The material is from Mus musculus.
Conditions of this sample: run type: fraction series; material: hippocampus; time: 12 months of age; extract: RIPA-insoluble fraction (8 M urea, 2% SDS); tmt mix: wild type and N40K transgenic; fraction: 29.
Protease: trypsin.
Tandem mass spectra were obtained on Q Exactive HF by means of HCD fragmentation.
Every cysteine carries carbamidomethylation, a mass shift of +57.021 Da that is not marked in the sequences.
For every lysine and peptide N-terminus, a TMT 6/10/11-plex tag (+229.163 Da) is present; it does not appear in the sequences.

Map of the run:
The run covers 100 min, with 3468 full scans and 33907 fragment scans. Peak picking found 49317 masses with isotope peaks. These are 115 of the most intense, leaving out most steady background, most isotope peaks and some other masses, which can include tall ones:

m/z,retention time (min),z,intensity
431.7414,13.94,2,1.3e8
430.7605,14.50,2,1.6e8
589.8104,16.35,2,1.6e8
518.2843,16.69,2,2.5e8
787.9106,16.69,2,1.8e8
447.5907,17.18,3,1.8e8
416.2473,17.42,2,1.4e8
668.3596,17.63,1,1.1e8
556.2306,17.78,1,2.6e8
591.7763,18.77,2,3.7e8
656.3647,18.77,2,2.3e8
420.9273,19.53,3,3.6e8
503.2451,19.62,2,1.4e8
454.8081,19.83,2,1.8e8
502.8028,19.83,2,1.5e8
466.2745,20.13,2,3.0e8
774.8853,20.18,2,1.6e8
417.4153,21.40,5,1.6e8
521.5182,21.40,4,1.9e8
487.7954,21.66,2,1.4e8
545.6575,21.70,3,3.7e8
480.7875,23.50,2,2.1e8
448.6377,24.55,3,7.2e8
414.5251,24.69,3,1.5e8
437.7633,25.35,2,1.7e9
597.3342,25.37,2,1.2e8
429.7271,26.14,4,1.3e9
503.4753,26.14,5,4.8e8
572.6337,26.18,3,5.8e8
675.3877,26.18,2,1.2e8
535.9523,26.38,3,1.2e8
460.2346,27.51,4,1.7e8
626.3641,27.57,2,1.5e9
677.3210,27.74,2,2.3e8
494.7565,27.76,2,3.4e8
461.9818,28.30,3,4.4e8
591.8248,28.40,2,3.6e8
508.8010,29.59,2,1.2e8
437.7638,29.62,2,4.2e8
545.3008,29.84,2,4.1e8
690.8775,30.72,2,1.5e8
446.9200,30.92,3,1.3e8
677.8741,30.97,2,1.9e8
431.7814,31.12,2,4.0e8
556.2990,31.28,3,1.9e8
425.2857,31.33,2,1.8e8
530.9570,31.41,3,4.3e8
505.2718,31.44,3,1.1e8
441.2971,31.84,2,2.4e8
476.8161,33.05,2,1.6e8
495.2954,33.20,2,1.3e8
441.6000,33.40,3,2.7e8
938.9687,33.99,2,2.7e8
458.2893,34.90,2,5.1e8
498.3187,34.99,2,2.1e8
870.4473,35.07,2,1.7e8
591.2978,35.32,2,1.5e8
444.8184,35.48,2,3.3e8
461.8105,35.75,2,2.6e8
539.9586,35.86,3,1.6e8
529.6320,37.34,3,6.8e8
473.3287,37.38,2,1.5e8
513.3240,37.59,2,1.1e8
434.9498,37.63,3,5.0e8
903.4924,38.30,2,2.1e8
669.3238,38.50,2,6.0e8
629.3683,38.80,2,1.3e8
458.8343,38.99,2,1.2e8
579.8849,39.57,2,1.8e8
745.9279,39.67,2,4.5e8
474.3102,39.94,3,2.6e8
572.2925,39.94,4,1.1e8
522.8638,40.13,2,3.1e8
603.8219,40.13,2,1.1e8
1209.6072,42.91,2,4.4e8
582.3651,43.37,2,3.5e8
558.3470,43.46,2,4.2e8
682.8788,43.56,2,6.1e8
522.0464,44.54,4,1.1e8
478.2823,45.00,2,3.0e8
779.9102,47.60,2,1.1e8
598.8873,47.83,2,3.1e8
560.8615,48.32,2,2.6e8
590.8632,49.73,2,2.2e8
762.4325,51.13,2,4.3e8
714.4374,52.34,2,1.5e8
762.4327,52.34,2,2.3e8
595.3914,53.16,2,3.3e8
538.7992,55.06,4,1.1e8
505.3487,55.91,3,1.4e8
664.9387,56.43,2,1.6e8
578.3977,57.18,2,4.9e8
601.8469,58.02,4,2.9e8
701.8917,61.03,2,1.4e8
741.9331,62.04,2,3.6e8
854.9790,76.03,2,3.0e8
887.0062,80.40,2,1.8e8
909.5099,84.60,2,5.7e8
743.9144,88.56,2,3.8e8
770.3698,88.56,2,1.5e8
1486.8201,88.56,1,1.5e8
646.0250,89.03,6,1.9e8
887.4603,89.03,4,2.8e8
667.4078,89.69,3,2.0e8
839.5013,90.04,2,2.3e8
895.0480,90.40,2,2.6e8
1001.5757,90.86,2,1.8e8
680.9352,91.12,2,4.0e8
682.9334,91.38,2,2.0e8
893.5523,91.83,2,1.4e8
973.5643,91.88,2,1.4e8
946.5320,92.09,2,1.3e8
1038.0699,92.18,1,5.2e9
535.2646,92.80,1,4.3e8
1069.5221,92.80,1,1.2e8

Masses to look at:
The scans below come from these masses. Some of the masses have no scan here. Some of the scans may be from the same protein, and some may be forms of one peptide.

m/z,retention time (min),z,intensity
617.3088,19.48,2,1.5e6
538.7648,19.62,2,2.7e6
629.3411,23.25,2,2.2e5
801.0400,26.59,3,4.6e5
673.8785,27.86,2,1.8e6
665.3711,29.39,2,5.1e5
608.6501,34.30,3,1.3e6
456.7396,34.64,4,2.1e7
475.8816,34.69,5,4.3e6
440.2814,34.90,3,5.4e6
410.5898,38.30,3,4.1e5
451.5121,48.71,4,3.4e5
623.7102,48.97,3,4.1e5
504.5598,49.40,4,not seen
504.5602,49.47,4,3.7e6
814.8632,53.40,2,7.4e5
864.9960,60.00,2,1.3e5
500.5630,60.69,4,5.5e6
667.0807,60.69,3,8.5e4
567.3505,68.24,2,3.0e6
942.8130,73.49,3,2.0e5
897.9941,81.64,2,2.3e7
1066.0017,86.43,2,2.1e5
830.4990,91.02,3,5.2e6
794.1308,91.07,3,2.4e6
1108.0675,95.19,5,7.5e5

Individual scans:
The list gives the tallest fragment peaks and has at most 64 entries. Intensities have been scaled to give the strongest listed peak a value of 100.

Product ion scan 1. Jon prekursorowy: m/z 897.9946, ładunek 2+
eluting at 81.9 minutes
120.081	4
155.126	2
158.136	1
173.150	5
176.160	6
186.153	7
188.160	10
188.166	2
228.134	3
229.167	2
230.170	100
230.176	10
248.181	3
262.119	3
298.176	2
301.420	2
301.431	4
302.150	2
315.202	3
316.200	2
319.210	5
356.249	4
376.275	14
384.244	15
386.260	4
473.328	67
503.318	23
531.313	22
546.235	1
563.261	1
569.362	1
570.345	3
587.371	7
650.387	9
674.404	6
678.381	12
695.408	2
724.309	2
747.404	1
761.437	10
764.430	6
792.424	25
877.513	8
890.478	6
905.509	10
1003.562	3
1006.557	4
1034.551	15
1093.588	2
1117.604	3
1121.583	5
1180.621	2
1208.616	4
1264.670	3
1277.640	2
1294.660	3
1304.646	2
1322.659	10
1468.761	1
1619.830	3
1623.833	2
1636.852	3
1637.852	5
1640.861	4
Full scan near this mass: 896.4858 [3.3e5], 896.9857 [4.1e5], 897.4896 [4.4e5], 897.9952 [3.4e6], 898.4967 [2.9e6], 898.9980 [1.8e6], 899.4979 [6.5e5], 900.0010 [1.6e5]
Annotated peaks:
376.28 y1
473.33 y2
587.37 y3
674.40 y4
761.44 y5
890.48 y6
1003.56 y7
1117.60 y8
1264.67 y9
1468.76 y11
384.24 b2
531.31 b3
678.38 b4
792.42 b5
905.51 b6
1034.55 b7
1121.58 b8
1208.62 b9
1322.66 b10
569.36 y3-H2O
570.35 y3-NH3
1304.65 b10-H2O
356.25 a2
503.32 a3
650.39 a4
764.43 a5
877.51 a6
1006.56 a7
1093.59 a8
1180.62 a9
1294.66 a10
228.13 internal NL
262.12 internal FN
120.08 imm F
230.17 whole tag
Match: PGFFNLESSNPK (99%)
Source protein: Laminin subunit gamma-1 (Lamc1, P02468)

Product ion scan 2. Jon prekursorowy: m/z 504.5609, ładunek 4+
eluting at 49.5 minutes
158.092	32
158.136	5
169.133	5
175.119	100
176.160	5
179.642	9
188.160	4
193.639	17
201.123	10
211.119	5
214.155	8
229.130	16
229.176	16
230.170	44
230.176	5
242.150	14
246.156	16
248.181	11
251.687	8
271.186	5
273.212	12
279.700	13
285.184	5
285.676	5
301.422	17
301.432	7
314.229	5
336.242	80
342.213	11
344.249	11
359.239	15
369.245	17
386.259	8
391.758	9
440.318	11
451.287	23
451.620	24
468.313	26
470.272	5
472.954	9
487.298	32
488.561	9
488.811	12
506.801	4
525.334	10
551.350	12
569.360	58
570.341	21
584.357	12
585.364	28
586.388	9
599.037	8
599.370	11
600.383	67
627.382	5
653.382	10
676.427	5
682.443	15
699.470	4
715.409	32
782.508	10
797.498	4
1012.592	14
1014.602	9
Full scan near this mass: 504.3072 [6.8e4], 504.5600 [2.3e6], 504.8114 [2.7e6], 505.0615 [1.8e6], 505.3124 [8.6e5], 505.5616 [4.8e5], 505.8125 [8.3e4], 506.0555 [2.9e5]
Annotated peaks:
175.12 y1
246.16 y2
359.24 y3
487.30 y4
600.38 y5
715.41 y6
585.36 y8++
193.64 b1++
586.39 b3
699.47 b4
158.09 y1-NH3
229.13 y2-NH3
342.21 y3-NH3
470.27 y4-NH3
468.31 b2-NH3
569.36 b3-NH3
285.18 b3-NH3++
682.44 b4-NH3
782.51 b5-CH4SO
488.56 precursor-CH4SO++++
201.12 internal VT
214.16 internal IQ-CO
242.15 internal IQ
570.34 internal PKD
230.17 whole tag
488.81 precursor-CH4SO++++ M+1
Match: RVTIM[Oxidation]PKDIQLAR (99%)
Source protein: Histone H3.3 (H3-3a, P84244) (or a close relative)

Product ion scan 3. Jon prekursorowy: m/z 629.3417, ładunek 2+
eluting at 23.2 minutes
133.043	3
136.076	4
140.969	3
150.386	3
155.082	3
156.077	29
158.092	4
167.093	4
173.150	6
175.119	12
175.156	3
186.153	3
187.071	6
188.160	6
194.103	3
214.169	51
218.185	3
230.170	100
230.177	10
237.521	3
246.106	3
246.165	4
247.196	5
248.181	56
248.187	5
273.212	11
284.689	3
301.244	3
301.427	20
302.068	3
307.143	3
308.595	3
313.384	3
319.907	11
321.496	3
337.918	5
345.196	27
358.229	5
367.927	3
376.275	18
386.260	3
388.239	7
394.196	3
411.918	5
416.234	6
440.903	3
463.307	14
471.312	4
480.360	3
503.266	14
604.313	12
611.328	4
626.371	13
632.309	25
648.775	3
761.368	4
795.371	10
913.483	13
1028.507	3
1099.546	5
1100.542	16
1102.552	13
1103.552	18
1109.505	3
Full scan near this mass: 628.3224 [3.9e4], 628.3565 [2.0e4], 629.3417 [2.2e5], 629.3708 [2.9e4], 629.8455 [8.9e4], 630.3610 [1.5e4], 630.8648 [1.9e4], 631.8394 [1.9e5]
Annotated peaks:
376.28 y1
463.31 y2
626.37 y3
913.48 y6
345.20 b1
416.23 b2
503.27 b3
632.31 b4
795.37 b5
388.24 a2
604.31 a4
136.08 imm Y
230.17 whole tag
Match: DASEYSK (99%)
Source protein: Intraflagellar transport protein 80 homolog (Ift80, Q8K057)

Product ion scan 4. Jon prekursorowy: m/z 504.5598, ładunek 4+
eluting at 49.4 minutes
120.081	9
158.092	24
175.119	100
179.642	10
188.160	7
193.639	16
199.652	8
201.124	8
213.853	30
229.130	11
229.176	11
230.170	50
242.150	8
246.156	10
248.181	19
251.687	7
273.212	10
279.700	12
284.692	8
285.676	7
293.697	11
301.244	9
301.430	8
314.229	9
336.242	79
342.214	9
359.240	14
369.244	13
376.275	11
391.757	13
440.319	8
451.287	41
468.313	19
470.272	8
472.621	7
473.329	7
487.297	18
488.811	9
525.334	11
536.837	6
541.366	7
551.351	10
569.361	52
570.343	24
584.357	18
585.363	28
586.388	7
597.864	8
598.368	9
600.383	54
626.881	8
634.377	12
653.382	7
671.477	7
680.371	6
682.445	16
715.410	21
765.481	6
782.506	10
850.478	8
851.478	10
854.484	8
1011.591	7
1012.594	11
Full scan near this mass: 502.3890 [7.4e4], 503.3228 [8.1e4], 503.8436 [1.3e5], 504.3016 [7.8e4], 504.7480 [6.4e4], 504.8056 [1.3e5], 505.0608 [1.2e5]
Same precursor as scan 2 and at about the same time. Shared peaks include that scan's b3, y1, y2, y3, y4, y5, y6 and y8++.
Annotated peaks:
175.12 y1
246.16 y2
359.24 y3
487.30 y4
600.38 y5
715.41 y6
536.84 y7++
585.36 y8++
193.64 b1++
586.39 b3
293.70 b3++
472.62 b8+++
158.09 y1-NH3
229.13 y2-NH3
342.21 y3-NH3
470.27 y4-NH3
468.31 b2-NH3
569.36 b3-NH3
284.69 b3-H2O++
682.45 b4-NH3
782.51 b5-CH4SO
201.12 internal VT
242.15 internal IQ
570.34 internal PKD
230.17 whole tag
Match: RVTIM[Oxidation]PKDIQLAR (99%)
Source protein: Histone H3.3 (H3-3a, P84244) (or a close relative)

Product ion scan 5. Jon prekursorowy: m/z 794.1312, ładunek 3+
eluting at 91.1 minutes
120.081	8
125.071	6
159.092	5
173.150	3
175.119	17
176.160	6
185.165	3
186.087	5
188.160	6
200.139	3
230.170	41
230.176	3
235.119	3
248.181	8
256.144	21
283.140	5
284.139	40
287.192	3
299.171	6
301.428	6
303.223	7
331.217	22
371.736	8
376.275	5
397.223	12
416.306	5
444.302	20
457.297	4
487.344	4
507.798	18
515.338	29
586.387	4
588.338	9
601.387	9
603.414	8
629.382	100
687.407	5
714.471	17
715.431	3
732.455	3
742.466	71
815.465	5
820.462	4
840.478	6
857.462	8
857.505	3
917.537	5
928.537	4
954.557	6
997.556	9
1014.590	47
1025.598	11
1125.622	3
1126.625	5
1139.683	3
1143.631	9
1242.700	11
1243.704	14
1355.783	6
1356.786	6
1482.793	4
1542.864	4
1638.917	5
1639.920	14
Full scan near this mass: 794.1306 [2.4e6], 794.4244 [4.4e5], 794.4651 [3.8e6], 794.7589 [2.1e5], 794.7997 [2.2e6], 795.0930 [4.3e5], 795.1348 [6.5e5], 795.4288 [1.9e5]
Annotated peaks:
175.12 y1
603.41 y3
732.46 y4
917.54 y6
1014.59 y7
507.80 y7++
1143.63 y8
1242.70 y9
1355.78 y10
1638.92 y12
331.22 b1
444.30 b2
515.34 b3
629.38 b4
742.47 b5
1025.60 b7
586.39 y3-NH3
715.43 y4-NH3
997.56 y7-NH3
1125.62 y8-H2O
303.22 a1
416.31 a2
487.34 a3
601.39 a4
714.47 a5
186.09 internal AN
256.14 internal PW-CO
283.14 internal PGQ
284.14 internal PW
299.17 internal LAN
397.22 internal LPW
840.48 internal PGQEAK
159.09 imm W
230.17 whole tag
1243.70 y9 M+1
1356.79 y10 M+1
Match: TLANLPWIVEPGQEAKR (99%)
Source protein: Ankyrin repeat and sterile alpha motif domain-containing protein 1B (Anks1b, Q8BIZ1)

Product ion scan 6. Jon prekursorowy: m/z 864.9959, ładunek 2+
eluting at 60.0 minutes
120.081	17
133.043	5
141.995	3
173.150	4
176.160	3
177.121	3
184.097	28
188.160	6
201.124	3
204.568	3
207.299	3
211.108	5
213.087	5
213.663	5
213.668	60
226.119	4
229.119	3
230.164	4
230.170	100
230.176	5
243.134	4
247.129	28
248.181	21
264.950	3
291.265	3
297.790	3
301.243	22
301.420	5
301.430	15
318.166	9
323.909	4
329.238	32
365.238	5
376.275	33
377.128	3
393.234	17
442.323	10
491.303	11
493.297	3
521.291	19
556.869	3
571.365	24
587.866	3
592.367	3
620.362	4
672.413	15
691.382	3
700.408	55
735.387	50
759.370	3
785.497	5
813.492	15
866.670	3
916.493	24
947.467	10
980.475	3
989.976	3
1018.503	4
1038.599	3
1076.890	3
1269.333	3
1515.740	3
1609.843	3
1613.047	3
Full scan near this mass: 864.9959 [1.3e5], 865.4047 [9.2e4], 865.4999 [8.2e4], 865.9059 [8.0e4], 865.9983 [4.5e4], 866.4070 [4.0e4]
Annotated peaks:
376.28 y1
491.30 y2
691.38 y4
916.49 y6
329.24 b1
442.32 b2
571.37 b3
700.41 b4
813.49 b5
1038.60 b7
301.24 a1
672.41 a4
785.50 a5
230.17 whole tag
Match: VIEEIPQAEDK (99%)
Source protein: Tumor necrosis factor receptor superfamily member 21 (Tnfrsf21, Q9EPU5)

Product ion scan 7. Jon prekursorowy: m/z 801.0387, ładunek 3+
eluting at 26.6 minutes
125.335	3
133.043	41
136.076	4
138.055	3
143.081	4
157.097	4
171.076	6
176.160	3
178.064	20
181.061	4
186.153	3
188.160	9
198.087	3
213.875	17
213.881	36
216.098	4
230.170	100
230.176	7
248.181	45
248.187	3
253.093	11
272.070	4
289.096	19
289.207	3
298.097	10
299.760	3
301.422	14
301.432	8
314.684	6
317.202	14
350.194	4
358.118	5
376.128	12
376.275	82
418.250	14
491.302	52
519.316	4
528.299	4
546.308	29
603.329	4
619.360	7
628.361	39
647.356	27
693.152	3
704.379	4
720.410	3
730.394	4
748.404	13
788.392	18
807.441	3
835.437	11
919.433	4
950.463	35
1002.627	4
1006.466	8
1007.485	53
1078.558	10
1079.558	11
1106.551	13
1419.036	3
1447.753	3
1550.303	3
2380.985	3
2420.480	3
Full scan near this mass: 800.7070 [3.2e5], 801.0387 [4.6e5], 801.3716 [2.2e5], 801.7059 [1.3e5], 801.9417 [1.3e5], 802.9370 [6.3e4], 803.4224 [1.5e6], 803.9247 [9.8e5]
Annotated peaks:
376.28 y1
491.30 y2
628.36 y3
314.68 y3++
788.39 y4
919.43 y5
1006.47 y6
317.20 b1
418.25 b2
546.31 b3
647.36 b4
748.40 b5
835.44 b6
950.46 b7
1007.49 b8
1106.55 b9
528.30 b3-H2O
730.39 b5-H2O
289.21 a1
619.36 a4
720.41 a5
807.44 a6
1078.56 a9
157.10 internal GV
198.09 internal QS-H2O
216.10 internal QS
253.09 internal HD
289.10 internal CQ
298.10 internal CH
358.12 internal CQS-H2O
376.13 internal CQS
133.04 imm C(cam)
230.17 whole tag
1079.56 a9 M+1
Match: STQTTSDGVCQSMCHDK selected as M+1 (98%)
Source protein: Zinc finger MYND domain-containing protein 11 (Zmynd11, D3YY86)

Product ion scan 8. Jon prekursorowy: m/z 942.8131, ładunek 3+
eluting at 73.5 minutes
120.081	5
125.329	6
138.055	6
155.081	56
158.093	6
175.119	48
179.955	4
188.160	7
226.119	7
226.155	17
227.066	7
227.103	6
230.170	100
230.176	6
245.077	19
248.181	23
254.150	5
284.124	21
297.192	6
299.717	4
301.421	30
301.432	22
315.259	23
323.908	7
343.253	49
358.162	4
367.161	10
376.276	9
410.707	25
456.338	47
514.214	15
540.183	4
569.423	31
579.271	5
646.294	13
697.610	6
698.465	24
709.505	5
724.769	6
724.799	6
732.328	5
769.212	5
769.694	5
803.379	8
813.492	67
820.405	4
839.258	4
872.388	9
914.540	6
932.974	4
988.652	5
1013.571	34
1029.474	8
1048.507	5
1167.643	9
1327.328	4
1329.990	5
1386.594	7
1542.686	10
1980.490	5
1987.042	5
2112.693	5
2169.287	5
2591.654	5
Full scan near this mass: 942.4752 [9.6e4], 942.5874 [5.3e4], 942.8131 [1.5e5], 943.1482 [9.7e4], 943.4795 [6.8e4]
Annotated peaks:
175.12 y1
820.41 y7
410.71 y7++
343.25 b1
456.34 b2
569.42 b3
698.47 b4
813.49 b5
1013.57 b7
1167.64 b9
158.09 y1-NH3
803.38 y7-NH3
1029.47 y9-NH3
579.27 y10-H2O++
1542.69 y14-NH3
315.26 a1
155.08 internal PG
226.12 internal APG
227.07 internal ED-H2O
227.10 internal EP
245.08 internal ED
254.15 internal PGV
284.12 internal PGE
358.16 internal LED
514.21 internal PGETE
646.29 internal PGYRGD
230.17 whole tag
Match: ILLEDEAPGVPGETEPEPGYRGDR selected as M+1 (90%)
Source protein: Chromodomain helicase DNA binding protein 3 (Chd3, B1AR17)

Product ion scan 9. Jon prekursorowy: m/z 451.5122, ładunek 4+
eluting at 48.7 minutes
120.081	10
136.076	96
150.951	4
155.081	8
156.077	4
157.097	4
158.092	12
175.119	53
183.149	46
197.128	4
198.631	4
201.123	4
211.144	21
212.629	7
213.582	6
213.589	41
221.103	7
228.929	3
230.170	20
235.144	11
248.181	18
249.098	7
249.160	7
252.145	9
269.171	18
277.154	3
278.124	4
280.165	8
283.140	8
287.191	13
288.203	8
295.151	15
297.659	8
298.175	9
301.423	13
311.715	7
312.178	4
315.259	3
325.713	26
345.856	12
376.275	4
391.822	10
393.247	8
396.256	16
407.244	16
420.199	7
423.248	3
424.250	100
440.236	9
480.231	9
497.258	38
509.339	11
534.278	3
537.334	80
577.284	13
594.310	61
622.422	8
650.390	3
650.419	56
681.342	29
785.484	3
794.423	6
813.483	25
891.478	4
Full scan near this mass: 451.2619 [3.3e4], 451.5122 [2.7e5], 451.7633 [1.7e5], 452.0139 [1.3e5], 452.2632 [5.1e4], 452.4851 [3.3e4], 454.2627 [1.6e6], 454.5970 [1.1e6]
Annotated peaks:
175.12 y1
312.18 y2
440.24 y3
497.26 y4
594.31 y5
297.66 y5++
681.34 y6
794.42 y7
891.48 y8
287.19 b1
424.25 b2
212.63 b2++
537.33 b3
269.17 b3++
650.42 b4
325.71 b4++
813.48 b5
407.24 b5++
158.09 y1-NH3
295.15 y2-NH3
480.23 y4-NH3
577.28 y5-NH3
396.26 a2
509.34 a3
622.42 a4
785.48 a5
155.08 internal PG
183.15 internal PL-CO
197.13 internal VP
201.12 internal LS
211.14 internal PL
249.16 internal LY-CO
277.15 internal LY
280.17 internal PLS-H2O
283.14 internal PGQ
298.18 internal PLS
420.20 internal PGQH
136.08 imm Y
230.17 whole tag
Match: GHLLYVPLSPGQHR (99%)
Source protein: Phosphoribosylformylglycinamidine synthase (Pfas, Q5SUR0)

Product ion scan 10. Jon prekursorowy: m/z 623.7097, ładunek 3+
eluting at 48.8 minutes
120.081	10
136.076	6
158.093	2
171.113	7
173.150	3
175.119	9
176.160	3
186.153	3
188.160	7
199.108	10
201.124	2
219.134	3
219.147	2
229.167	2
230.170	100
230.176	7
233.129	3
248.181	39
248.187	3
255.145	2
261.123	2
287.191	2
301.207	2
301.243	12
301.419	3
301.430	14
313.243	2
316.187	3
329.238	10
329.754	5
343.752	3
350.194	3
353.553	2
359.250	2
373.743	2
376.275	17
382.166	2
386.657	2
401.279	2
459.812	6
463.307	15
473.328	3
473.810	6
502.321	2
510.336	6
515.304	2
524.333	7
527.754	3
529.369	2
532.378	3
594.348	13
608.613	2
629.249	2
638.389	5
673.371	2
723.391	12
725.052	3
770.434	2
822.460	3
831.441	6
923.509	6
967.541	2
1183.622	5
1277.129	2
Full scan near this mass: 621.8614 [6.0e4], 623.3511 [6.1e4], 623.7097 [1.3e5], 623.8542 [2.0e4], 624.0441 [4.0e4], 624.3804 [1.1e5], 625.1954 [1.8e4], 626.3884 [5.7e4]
Annotated peaks:
376.28 y1
463.31 y2
594.35 y3
723.39 y4
822.46 y5
923.51 y6
1183.62 y8
329.24 b1
343.75 b2++
473.81 b4++
524.33 b5++
638.39 b7++
359.25 y1-NH3
301.24 a1
136.08 imm Y
230.17 whole tag
Match: VKPYTVEMSK (99%)
Source protein: COMM domain-containing protein 8 (Commd8, Q9CZG3)

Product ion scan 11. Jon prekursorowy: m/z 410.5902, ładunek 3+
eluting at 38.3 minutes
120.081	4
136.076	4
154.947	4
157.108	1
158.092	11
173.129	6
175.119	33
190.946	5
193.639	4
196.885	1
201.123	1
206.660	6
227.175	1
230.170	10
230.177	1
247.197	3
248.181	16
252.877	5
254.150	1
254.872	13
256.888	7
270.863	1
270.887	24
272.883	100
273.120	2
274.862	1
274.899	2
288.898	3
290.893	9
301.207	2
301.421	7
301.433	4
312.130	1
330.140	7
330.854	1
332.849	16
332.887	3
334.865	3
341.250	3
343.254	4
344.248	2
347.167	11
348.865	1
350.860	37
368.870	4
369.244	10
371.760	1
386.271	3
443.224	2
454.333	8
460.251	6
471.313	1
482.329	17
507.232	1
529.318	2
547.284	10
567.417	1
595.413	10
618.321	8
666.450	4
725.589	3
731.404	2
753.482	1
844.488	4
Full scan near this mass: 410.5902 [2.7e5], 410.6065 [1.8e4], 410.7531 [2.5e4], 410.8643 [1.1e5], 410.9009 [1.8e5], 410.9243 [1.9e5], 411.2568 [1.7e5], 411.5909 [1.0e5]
Annotated peaks:
175.12 y1
347.17 y3
460.25 y4
547.28 y5
618.32 y6
731.40 y7
844.49 y8
386.27 b1
193.64 b1++
157.11 y1-H2O
158.09 y1-NH3
273.12 y2-NH3
330.14 y3-NH3
443.22 y4-NH3
482.33 b2-NH3
595.41 b3-NH3
666.45 b4-NH3
753.48 b5-NH3
230.17 whole tag
Match: RILASLGDR (99%)
Source protein: Ankyrin repeat and sterile alpha motif domain-containing protein 1B (Anks1b, Q8BIZ1)

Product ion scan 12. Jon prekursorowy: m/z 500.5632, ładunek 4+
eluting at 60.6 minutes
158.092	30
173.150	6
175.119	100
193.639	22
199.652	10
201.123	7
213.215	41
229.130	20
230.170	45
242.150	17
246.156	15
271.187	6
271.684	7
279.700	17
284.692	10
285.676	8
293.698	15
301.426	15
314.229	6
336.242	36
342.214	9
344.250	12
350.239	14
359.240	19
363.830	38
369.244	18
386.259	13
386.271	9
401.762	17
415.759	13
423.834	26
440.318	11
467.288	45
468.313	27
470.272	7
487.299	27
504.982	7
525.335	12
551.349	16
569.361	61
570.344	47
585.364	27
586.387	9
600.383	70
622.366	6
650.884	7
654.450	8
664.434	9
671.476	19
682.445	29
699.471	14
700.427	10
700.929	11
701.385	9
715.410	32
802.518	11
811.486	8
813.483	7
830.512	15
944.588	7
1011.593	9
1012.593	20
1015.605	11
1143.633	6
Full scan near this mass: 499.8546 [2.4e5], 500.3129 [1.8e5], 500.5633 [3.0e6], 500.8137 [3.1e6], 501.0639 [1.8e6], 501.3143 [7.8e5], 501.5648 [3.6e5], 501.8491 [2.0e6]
Compared with scan 4, this peptide measures about 15.99 Da lighter. The peaks in common include scan 4's b3++, y1, y2, y3, y4, y5, y6 and y8++. Moved by the same mass, divided by the ion's charge: that scan's b8+++ to 467.29.
Annotated peaks:
175.12 y1
246.16 y2
359.24 y3
487.30 y4
600.38 y5
715.41 y6
585.36 y8++
650.88 y9++
386.27 b1
193.64 b1++
586.39 b3
293.70 b3++
699.47 b4
350.24 b4++
830.51 b5
415.76 b5++
700.43 b8++
467.29 b8+++
504.98 b9+++
158.09 y1-NH3
229.13 y2-NH3
342.21 y3-NH3
470.27 y4-NH3
468.31 b2-NH3
569.36 b3-NH3
284.69 b3-H2O++
682.45 b4-NH3
813.48 b5-NH3
671.48 a4
802.52 a5
201.12 internal VT
242.15 internal IQ
570.34 internal PKD
701.39 internal MPKD
811.49 internal PKDIQ
230.17 whole tag
700.93 b8++ M+1
Match: RVTIMPKDIQLAR (99%)
Source protein: Histone H3.3 (H3-3a, P84244) (or a close relative)

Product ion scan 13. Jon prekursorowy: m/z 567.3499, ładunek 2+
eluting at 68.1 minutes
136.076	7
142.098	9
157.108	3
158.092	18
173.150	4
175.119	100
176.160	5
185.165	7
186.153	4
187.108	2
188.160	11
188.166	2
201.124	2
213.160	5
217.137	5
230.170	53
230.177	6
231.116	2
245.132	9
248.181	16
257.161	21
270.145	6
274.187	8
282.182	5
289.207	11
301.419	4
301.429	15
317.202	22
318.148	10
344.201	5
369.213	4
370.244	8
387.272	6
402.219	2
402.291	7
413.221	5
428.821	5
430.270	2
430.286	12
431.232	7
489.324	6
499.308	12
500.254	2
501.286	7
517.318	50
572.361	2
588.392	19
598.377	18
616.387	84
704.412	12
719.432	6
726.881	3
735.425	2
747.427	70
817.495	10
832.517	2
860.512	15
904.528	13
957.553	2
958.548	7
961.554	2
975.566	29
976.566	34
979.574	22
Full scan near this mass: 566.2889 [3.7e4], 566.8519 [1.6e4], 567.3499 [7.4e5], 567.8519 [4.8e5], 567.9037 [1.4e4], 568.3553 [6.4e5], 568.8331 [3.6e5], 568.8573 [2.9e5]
Annotated peaks:
175.12 y1
274.19 y2
387.27 y3
704.41 y6
817.50 y7
317.20 b1
430.29 b2
517.32 b3
616.39 b4
747.43 b5
860.51 b6
157.11 y1-H2O
158.09 y1-NH3
257.16 y2-NH3
370.24 y3-NH3
501.29 y4-NH3
344.20 y6-NH3++
499.31 b3-H2O
598.38 b4-H2O
289.21 a1
402.29 a2
489.32 a3
588.39 a4
719.43 a5
832.52 a6
185.17 internal LV-CO
187.11 internal SV
201.12 internal LS
213.16 internal LV
217.14 internal ML-CO
231.12 internal VM
245.13 internal ML
318.15 internal SVM
431.23 internal LSVM
230.17 whole tag
Match: SLSVMLVR (99%)
Source protein: Complement C1q tumor necrosis factor-related protein 4 (C1qtnf4, Q8R066)

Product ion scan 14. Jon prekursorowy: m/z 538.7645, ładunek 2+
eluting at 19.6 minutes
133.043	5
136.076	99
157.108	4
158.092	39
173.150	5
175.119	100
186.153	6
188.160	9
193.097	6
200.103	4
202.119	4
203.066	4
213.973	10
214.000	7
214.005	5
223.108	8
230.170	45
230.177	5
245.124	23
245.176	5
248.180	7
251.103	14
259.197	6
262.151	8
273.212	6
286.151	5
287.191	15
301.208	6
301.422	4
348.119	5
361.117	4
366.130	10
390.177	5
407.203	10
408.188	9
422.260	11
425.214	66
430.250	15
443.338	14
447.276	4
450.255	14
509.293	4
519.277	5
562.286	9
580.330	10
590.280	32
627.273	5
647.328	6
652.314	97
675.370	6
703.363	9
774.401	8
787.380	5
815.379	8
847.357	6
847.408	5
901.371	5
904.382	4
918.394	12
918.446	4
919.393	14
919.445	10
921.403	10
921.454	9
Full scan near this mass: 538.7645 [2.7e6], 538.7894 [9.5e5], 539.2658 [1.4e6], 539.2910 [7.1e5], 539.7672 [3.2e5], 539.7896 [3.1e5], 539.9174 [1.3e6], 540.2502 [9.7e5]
Annotated peaks:
175.12 y1
262.15 y2
425.21 y3
627.27 y5
287.19 b1
450.26 b2
652.31 b4
815.38 b5
157.11 y1-H2O
158.09 y1-NH3
245.12 y2-NH3
407.20 y3-H2O
408.19 y3-NH3
519.28 b3-H2O
259.20 a1
422.26 a2
509.29 a3
787.38 a5
203.07 internal SD
223.11 internal YS-CO
251.10 internal YS
348.12 internal YSD-H2O
366.13 internal YSD
136.08 imm Y
230.17 whole tag
Match: GYSDYSR (98%)
Source protein: Pre-mRNA-splicing factor CWC22 homolog (Cwc22, Q8C5N3)

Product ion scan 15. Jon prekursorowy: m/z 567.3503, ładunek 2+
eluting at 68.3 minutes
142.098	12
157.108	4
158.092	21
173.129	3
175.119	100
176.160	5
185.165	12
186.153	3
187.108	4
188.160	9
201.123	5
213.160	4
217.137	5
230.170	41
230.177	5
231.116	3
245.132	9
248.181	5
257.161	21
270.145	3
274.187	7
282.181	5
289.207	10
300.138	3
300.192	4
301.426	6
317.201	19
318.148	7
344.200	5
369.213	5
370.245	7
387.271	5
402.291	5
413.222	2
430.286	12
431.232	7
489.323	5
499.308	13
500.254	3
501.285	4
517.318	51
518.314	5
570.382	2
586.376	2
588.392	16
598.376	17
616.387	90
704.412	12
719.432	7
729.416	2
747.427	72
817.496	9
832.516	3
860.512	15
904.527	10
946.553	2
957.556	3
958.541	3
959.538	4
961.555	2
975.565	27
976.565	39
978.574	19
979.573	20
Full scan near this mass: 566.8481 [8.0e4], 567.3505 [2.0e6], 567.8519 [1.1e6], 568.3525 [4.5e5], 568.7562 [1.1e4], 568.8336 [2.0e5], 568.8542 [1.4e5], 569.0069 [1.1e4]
Same precursor as scan 13 and at about the same time. Recurring here: that scan's b4, b5, b6, y1, y2, y3, y6 and y7.
Annotated peaks:
175.12 y1
274.19 y2
387.27 y3
518.31 y4
704.41 y6
817.50 y7
317.20 b1
430.29 b2
517.32 b3
616.39 b4
747.43 b5
860.51 b6
157.11 y1-H2O
158.09 y1-NH3
257.16 y2-NH3
370.25 y3-NH3
501.29 y4-NH3
344.20 y6-NH3++
499.31 b3-H2O
598.38 b4-H2O
729.42 b5-H2O
289.21 a1
402.29 a2
489.32 a3
588.39 a4
719.43 a5
832.52 a6
173.13 internal LS-CO
185.17 internal LV-CO
187.11 internal SV
201.12 internal LS
213.16 internal LV
217.14 internal ML-CO
231.12 internal VM
245.13 internal ML
282.18 internal LSV-H2O
300.14 internal SVM-H2O
300.19 internal LSV
318.15 internal SVM
431.23 internal LSVM
230.17 whole tag
Match: SLSVMLVR (99%)
Source protein: Complement C1q tumor necrosis factor-related protein 4 (C1qtnf4, Q8R066)

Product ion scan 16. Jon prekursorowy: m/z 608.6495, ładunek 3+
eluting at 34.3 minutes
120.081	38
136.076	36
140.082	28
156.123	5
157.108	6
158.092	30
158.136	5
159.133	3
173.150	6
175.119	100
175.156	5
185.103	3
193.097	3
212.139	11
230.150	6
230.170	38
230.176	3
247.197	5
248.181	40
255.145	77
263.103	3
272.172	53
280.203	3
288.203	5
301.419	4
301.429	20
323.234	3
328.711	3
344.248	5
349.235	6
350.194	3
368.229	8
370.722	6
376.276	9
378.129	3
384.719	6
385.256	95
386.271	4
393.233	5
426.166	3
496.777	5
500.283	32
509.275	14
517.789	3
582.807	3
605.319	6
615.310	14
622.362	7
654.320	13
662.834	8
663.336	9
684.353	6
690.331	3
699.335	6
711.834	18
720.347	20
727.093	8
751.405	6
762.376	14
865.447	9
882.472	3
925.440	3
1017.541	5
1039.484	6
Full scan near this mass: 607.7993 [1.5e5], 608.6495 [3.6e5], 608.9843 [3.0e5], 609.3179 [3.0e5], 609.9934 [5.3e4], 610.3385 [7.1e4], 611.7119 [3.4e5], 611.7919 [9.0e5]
Annotated peaks:
175.12 y1
272.17 y2
385.26 y3
500.28 y4
615.31 y5
762.38 y6
925.44 y7
1039.48 y8
386.27 b1
328.71 b3++
393.23 b4++
605.32 b7++
662.83 b8++
720.35 b9++
157.11 y1-H2O
158.09 y1-NH3
255.15 y2-NH3
368.23 y3-NH3
384.72 b4-NH3++
882.47 b5-NH3
654.32 b8-NH3++
711.83 b9-NH3++
263.10 internal FD
378.13 internal FDD
426.17 internal YFD
120.08 imm F
136.08 imm Y
230.17 whole tag
663.34 b8++ M+1
Match: RRNENYFDDIPR (99%)
Source protein: Ankyrin repeat and sterile alpha motif domain-containing protein 1B (Anks1b, Q8BIZ1)

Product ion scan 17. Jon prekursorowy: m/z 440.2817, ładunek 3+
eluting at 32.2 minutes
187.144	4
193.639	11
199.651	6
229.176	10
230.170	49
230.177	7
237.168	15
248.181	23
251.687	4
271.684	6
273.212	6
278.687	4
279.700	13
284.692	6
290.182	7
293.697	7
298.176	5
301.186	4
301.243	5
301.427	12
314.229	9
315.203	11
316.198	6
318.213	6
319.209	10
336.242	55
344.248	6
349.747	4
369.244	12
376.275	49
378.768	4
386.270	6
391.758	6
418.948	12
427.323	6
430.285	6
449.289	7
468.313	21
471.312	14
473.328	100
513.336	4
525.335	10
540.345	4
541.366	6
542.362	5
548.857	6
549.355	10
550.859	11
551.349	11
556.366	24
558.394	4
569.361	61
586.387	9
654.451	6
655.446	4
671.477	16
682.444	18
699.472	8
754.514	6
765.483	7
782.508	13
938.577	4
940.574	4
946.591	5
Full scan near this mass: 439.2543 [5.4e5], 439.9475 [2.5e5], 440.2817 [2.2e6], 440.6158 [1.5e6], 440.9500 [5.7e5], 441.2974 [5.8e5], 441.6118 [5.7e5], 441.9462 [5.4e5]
Relative to scan 4, this peptide measures about 696.39 Da lighter. The peaks in common include scan 4's b1++, b3 and b3++. Moved by the same mass, divided by the ion's charge: scan 4's y8++ to 237.17 (y2++ here).
Annotated peaks:
376.28 y1
473.33 y2
237.17 y2++
386.27 b1
193.64 b1++
586.39 b3
293.70 b3++
699.47 b4
556.37 y3-CH4SO
468.31 b2-NH3
569.36 b3-NH3
284.69 b3-H2O++
682.44 b4-NH3
782.51 b5-CH4SO
558.39 a3
671.48 a4
418.95 precursor-CH4SO+++
230.17 whole tag
Match: RVTIM[Oxidation]PK (98%)
Source protein: Histone H3.3 (H3-3a, P84244) (or a close relative)

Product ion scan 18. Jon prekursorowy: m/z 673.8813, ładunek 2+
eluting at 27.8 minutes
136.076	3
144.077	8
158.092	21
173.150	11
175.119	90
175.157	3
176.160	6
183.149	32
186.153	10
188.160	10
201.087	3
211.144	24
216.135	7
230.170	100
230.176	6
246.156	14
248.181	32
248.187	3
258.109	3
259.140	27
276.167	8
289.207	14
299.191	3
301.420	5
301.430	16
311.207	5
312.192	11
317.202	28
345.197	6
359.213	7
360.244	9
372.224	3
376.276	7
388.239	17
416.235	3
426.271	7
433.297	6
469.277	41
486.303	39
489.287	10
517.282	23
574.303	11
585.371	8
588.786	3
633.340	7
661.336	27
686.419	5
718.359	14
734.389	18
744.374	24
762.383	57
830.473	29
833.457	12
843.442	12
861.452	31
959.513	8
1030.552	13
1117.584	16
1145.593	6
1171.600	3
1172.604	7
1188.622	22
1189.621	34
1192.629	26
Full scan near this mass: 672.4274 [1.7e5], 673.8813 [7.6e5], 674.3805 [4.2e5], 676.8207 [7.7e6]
Annotated peaks:
175.12 y1
276.17 y2
486.30 y4
585.37 y5
686.42 y6
830.47 y8
959.51 y9
1030.55 y10
317.20 b1
388.24 b2
517.28 b3
574.30 b4
661.34 b5
762.38 b6
861.45 b7
158.09 y1-NH3
259.14 y2-NH3
372.22 y3-NH3
469.28 y4-NH3
744.37 b6-H2O
843.44 b7-H2O
289.21 a1
360.24 a2
489.29 a3
633.34 a5
734.39 a6
833.46 a7
183.15 internal PL-CO
201.09 internal AE
211.14 internal PL
258.11 internal AEG
312.19 internal PLT
230.17 whole tag
Match: SAEGSTVPLTR (99%)
Source protein: WD repeat and FYVE domain-containing protein 3 (Wdfy3, Q6VNB8)

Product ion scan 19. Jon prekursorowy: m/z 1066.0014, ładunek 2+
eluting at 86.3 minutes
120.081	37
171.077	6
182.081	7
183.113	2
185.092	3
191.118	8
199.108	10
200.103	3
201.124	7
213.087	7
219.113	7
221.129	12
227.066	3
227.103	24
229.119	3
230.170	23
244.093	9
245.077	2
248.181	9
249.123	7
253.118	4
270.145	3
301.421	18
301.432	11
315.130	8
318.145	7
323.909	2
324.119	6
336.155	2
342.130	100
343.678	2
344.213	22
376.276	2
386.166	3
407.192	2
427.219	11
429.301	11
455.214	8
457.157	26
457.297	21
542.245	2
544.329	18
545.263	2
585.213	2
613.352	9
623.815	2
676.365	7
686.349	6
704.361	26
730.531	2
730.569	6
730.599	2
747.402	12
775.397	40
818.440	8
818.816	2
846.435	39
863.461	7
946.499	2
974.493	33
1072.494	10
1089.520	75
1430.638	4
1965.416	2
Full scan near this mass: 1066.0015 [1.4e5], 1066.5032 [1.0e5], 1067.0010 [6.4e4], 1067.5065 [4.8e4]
Annotated peaks:
182.08 y1
253.12 y2
344.21 b1
457.30 b2
544.33 b3
704.36 b4
775.40 b5
846.44 b6
974.49 b7
1089.52 b8
1430.64 b11
686.35 b4-H2O
1072.49 b8-NH3
429.30 a2
676.37 a4
747.40 a5
818.44 a6
946.50 a7
183.11 internal IS-H2O
185.09 internal DP-CO
191.12 internal FA-CO
199.11 internal PE-CO
200.10 internal AQ
201.12 internal IS
213.09 internal DP
219.11 internal FA
221.13 internal TF-CO
227.07 internal ED-H2O
227.10 internal PE
229.12 internal DL
244.09 internal QD
245.08 internal ED
249.12 internal TF
315.13 internal AQD
318.15 internal STF-H2O
324.12 internal DPE-H2O
336.16 internal STF
342.13 internal DPE
386.17 internal AAQD
407.19 internal STFA
455.21 internal PEDL
457.16 internal DPED
542.25 internal PEDLS
120.08 imm F
230.17 whole tag
Match: NISCAAQDPEDLSTFAY (99%)
Source protein: Ankyrin repeat and sterile alpha motif domain-containing protein 1B (Anks1b, Q8BIZ1)

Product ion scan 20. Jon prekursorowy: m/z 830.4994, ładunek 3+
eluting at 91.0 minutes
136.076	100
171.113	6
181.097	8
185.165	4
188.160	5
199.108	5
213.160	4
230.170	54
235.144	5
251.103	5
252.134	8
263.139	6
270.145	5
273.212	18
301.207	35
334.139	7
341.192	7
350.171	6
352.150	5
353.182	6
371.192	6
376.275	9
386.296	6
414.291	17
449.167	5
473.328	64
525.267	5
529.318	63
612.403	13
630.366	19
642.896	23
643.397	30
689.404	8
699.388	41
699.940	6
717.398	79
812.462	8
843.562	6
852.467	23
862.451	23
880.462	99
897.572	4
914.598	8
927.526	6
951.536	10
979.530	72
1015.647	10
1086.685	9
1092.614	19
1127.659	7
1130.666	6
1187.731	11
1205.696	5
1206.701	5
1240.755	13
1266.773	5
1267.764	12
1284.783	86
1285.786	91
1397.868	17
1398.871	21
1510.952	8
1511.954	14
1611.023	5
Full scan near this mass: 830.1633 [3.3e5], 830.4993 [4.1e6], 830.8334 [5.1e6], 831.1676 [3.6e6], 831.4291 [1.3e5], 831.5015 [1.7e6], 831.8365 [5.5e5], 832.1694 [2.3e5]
Annotated peaks:
376.28 y1
473.33 y2
843.56 y5
914.60 y6
1015.65 y7
1086.69 y8
1187.73 y9
1284.78 y10
642.90 y10++
1397.87 y11
1510.95 y12
301.21 b1
414.29 b2
529.32 b3
630.37 b4
717.40 b5
880.46 b6
979.53 b7
1092.61 b8
1205.70 b9
612.40 y3-NH3
897.57 y6-NH3
1266.77 y10-H2O
1267.76 y10-NH3
699.39 b5-H2O
862.45 b6-H2O
273.21 a1
386.30 a2
689.40 a5
852.47 a6
951.54 a7
171.11 internal PT-CO
181.10 internal PT-H2O
185.17 internal VI-CO
199.11 internal PT
213.16 internal VI
235.14 internal YV-CO
251.10 internal SY
252.13 internal PTA-H2O
263.14 internal YV
270.15 internal PTA
334.14 internal TSY-H2O
350.17 internal SYV
352.15 internal TSY
371.19 internal PTAT
136.08 imm Y
230.17 whole tag
643.40 y10++ M+1
1206.70 b9 M+1
1285.79 y10 M+1
1398.87 y11 M+1
1511.95 y12 M+1
Match: ALDTSYVILPTATATLRPK (99%)
Source protein: Adhesion G protein-coupled receptor B1 (Adgrb1, Q3UHD1)

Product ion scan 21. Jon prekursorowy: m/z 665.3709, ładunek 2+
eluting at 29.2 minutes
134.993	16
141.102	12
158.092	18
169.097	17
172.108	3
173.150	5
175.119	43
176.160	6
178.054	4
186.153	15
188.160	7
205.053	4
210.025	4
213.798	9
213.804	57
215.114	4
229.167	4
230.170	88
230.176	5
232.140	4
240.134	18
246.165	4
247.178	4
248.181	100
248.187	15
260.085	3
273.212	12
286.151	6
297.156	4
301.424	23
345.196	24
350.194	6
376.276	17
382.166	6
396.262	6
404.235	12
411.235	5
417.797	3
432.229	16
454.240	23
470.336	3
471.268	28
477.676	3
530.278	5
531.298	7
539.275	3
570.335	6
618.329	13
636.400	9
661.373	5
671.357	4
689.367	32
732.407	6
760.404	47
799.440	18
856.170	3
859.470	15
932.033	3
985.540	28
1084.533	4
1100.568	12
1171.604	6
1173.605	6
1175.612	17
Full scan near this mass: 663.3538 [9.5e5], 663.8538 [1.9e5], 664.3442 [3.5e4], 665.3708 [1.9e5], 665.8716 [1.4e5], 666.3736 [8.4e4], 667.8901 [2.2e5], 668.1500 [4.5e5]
Annotated peaks:
175.12 y1
232.14 y2
471.27 y5
570.34 y6
799.44 y9
985.54 y11
345.20 b1
432.23 b2
531.30 b3
618.33 b4
689.37 b5
760.40 b6
859.47 b7
158.09 y1-NH3
215.11 y2-NH3
286.15 y3-NH3
454.24 y5-NH3
671.36 b5-H2O
404.24 a2
661.37 a5
732.41 a6
240.13 internal PAA
297.16 internal PAAG
230.17 whole tag
Match: DSVSAAVPAAGR (99%)
Source protein: Rho GTPase-activating protein 17 (Arhgap17, Q3UIA2)

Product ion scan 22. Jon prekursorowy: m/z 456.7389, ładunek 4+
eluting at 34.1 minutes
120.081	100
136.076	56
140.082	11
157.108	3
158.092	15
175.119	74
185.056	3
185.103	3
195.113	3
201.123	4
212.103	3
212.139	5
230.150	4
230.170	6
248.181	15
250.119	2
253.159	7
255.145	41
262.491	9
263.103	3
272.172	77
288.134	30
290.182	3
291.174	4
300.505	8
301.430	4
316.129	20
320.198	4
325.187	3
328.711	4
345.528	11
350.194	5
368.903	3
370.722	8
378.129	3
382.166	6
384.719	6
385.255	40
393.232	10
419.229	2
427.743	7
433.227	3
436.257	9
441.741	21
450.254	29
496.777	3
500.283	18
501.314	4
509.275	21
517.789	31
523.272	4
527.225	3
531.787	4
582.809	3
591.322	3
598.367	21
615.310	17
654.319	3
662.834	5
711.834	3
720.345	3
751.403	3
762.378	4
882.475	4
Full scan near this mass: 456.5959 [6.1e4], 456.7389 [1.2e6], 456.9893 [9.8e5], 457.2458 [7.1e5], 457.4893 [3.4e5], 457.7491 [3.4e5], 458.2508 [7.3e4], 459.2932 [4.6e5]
Same neutral mass as scan 16, in a different charge state and at about the same time. Shared peaks include scan 16's b8++, b9++, y1, y2, y3, y4, y5 and y6.
Annotated peaks:
175.12 y1
272.17 y2
385.26 y3
500.28 y4
615.31 y5
762.38 y6
328.71 b3++
393.23 b4++
262.49 b4+++
450.25 b5++
300.51 b5+++
531.79 b6++
662.83 b8++
720.35 b9++
157.11 y1-H2O
158.09 y1-NH3
255.15 y2-NH3
320.20 b3-NH3++
384.72 b4-NH3++
882.48 b5-NH3
441.74 b5-NH3++
523.27 b6-NH3++
654.32 b8-NH3++
711.83 b9-NH3++
263.10 internal FD
378.13 internal FDD
120.08 imm F
136.08 imm Y
230.17 whole tag
Match: RRNENYFDDIPR (99%)
Source protein: Ankyrin repeat and sterile alpha motif domain-containing protein 1B (Anks1b, Q8BIZ1)

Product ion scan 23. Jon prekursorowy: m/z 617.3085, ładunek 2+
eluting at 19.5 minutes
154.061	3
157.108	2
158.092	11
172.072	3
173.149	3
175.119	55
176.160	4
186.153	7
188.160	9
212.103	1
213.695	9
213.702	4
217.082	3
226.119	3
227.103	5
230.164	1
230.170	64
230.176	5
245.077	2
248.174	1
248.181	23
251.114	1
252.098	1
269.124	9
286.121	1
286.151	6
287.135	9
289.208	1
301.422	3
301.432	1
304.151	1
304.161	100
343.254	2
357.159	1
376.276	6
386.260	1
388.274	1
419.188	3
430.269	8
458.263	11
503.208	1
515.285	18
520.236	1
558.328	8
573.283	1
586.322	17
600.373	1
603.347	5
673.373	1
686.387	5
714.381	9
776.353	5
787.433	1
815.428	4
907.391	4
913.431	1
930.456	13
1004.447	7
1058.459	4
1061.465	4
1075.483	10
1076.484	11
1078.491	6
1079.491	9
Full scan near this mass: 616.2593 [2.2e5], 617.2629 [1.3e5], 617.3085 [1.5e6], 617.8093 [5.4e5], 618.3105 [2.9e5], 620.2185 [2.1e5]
Annotated peaks:
175.12 y1
304.16 y2
419.19 y3
520.24 y4
776.35 y7
907.39 y8
458.26 b2
515.29 b3
586.32 b4
714.38 b5
815.43 b6
930.46 b7
157.11 y1-H2O
158.09 y1-NH3
286.15 y2-H2O
287.14 y2-NH3
503.21 y4-NH3
913.43 b7-NH3
430.27 a2
558.33 a4
686.39 a5
787.43 a6
217.08 internal TD
245.08 internal DE
230.17 whole tag
Match: PMGAQTDER (99%)
Source protein: WD repeat and FYVE domain-containing protein 3 (Wdfy3, Q6VNB8)

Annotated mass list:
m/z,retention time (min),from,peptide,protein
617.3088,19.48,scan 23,PMGAQTDER,Wdfy3
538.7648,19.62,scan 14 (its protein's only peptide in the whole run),GYSDYSR,Cwc22 (rests on one peptide)
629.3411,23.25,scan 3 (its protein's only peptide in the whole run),DASEYSK,Ift80 (rests on one peptide)
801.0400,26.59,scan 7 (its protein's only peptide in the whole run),STQTTSDGVCQSMCHDK selected as M+1,Zmynd11 (rests on one peptide)
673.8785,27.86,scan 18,SAEGSTVPLTR,Wdfy3
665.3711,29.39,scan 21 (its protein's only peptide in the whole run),DSVSAAVPAAGR,Arhgap17 (rests on one peptide)
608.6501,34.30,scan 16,RRNENYFDDIPR,Anks1b
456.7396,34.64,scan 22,RRNENYFDDIPR,Anks1b
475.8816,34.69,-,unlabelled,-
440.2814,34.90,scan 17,RVTIM[Oxidation]PK,H3-3a (or a close relative)
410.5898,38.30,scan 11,RILASLGDR,Anks1b
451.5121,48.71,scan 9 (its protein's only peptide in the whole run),GHLLYVPLSPGQHR,Pfas (rests on one peptide)
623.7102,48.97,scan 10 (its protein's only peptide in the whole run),VKPYTVEMSK,Commd8 (rests on one peptide)
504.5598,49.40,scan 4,RVTIM[Oxidation]PKDIQLAR,H3-3a (or a close relative)
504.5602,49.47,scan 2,RVTIM[Oxidation]PKDIQLAR,H3-3a (or a close relative)
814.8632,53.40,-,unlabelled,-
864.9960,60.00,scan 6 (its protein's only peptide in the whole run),VIEEIPQAEDK,Tnfrsf21 (rests on one peptide)
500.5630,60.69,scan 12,RVTIMPKDIQLAR,H3-3a (or a close relative)
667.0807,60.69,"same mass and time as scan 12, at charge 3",RVTIMPKDIQLAR,H3-3a (or a close relative)
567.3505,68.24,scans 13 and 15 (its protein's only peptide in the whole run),SLSVMLVR,C1qtnf4 (rests on one peptide)
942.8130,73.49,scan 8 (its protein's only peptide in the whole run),ILLEDEAPGVPGETEPEPGYRGDR selected as M+1,Chd3 (rests on one peptide)
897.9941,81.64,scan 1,PGFFNLESSNPK,Lamc1
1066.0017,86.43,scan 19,NISCAAQDPEDLSTFAY,Anks1b
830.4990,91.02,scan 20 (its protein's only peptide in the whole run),ALDTSYVILPTATATLRPK,Adgrb1 (rests on one peptide)
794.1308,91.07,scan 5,TLANLPWIVEPGQEAKR,Anks1b
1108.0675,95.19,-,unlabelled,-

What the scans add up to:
- Scans 2, 4, 12 and 17: 2 peptides of Histone H3.3 (H3-3a, P84244). These scans cover residues 117-129 of its 136 residues. Each could also come from a close relative.
- Scans 5, 11, 16, 19 and 22: 4 peptides of Ankyrin repeat and sterile alpha motif domain-containing protein 1B (Anks1b, Q8BIZ1). These scans cover residues 937-945, 1001-1012, 1131-1147 and 1232-1248 of its 1259 residues.
- Scans 18 and 23: 2 peptides of WD repeat and FYVE domain-containing protein 3 (Wdfy3, Q6VNB8). These scans cover residues 1011-1021 and 2737-2745 of its 3508 residues.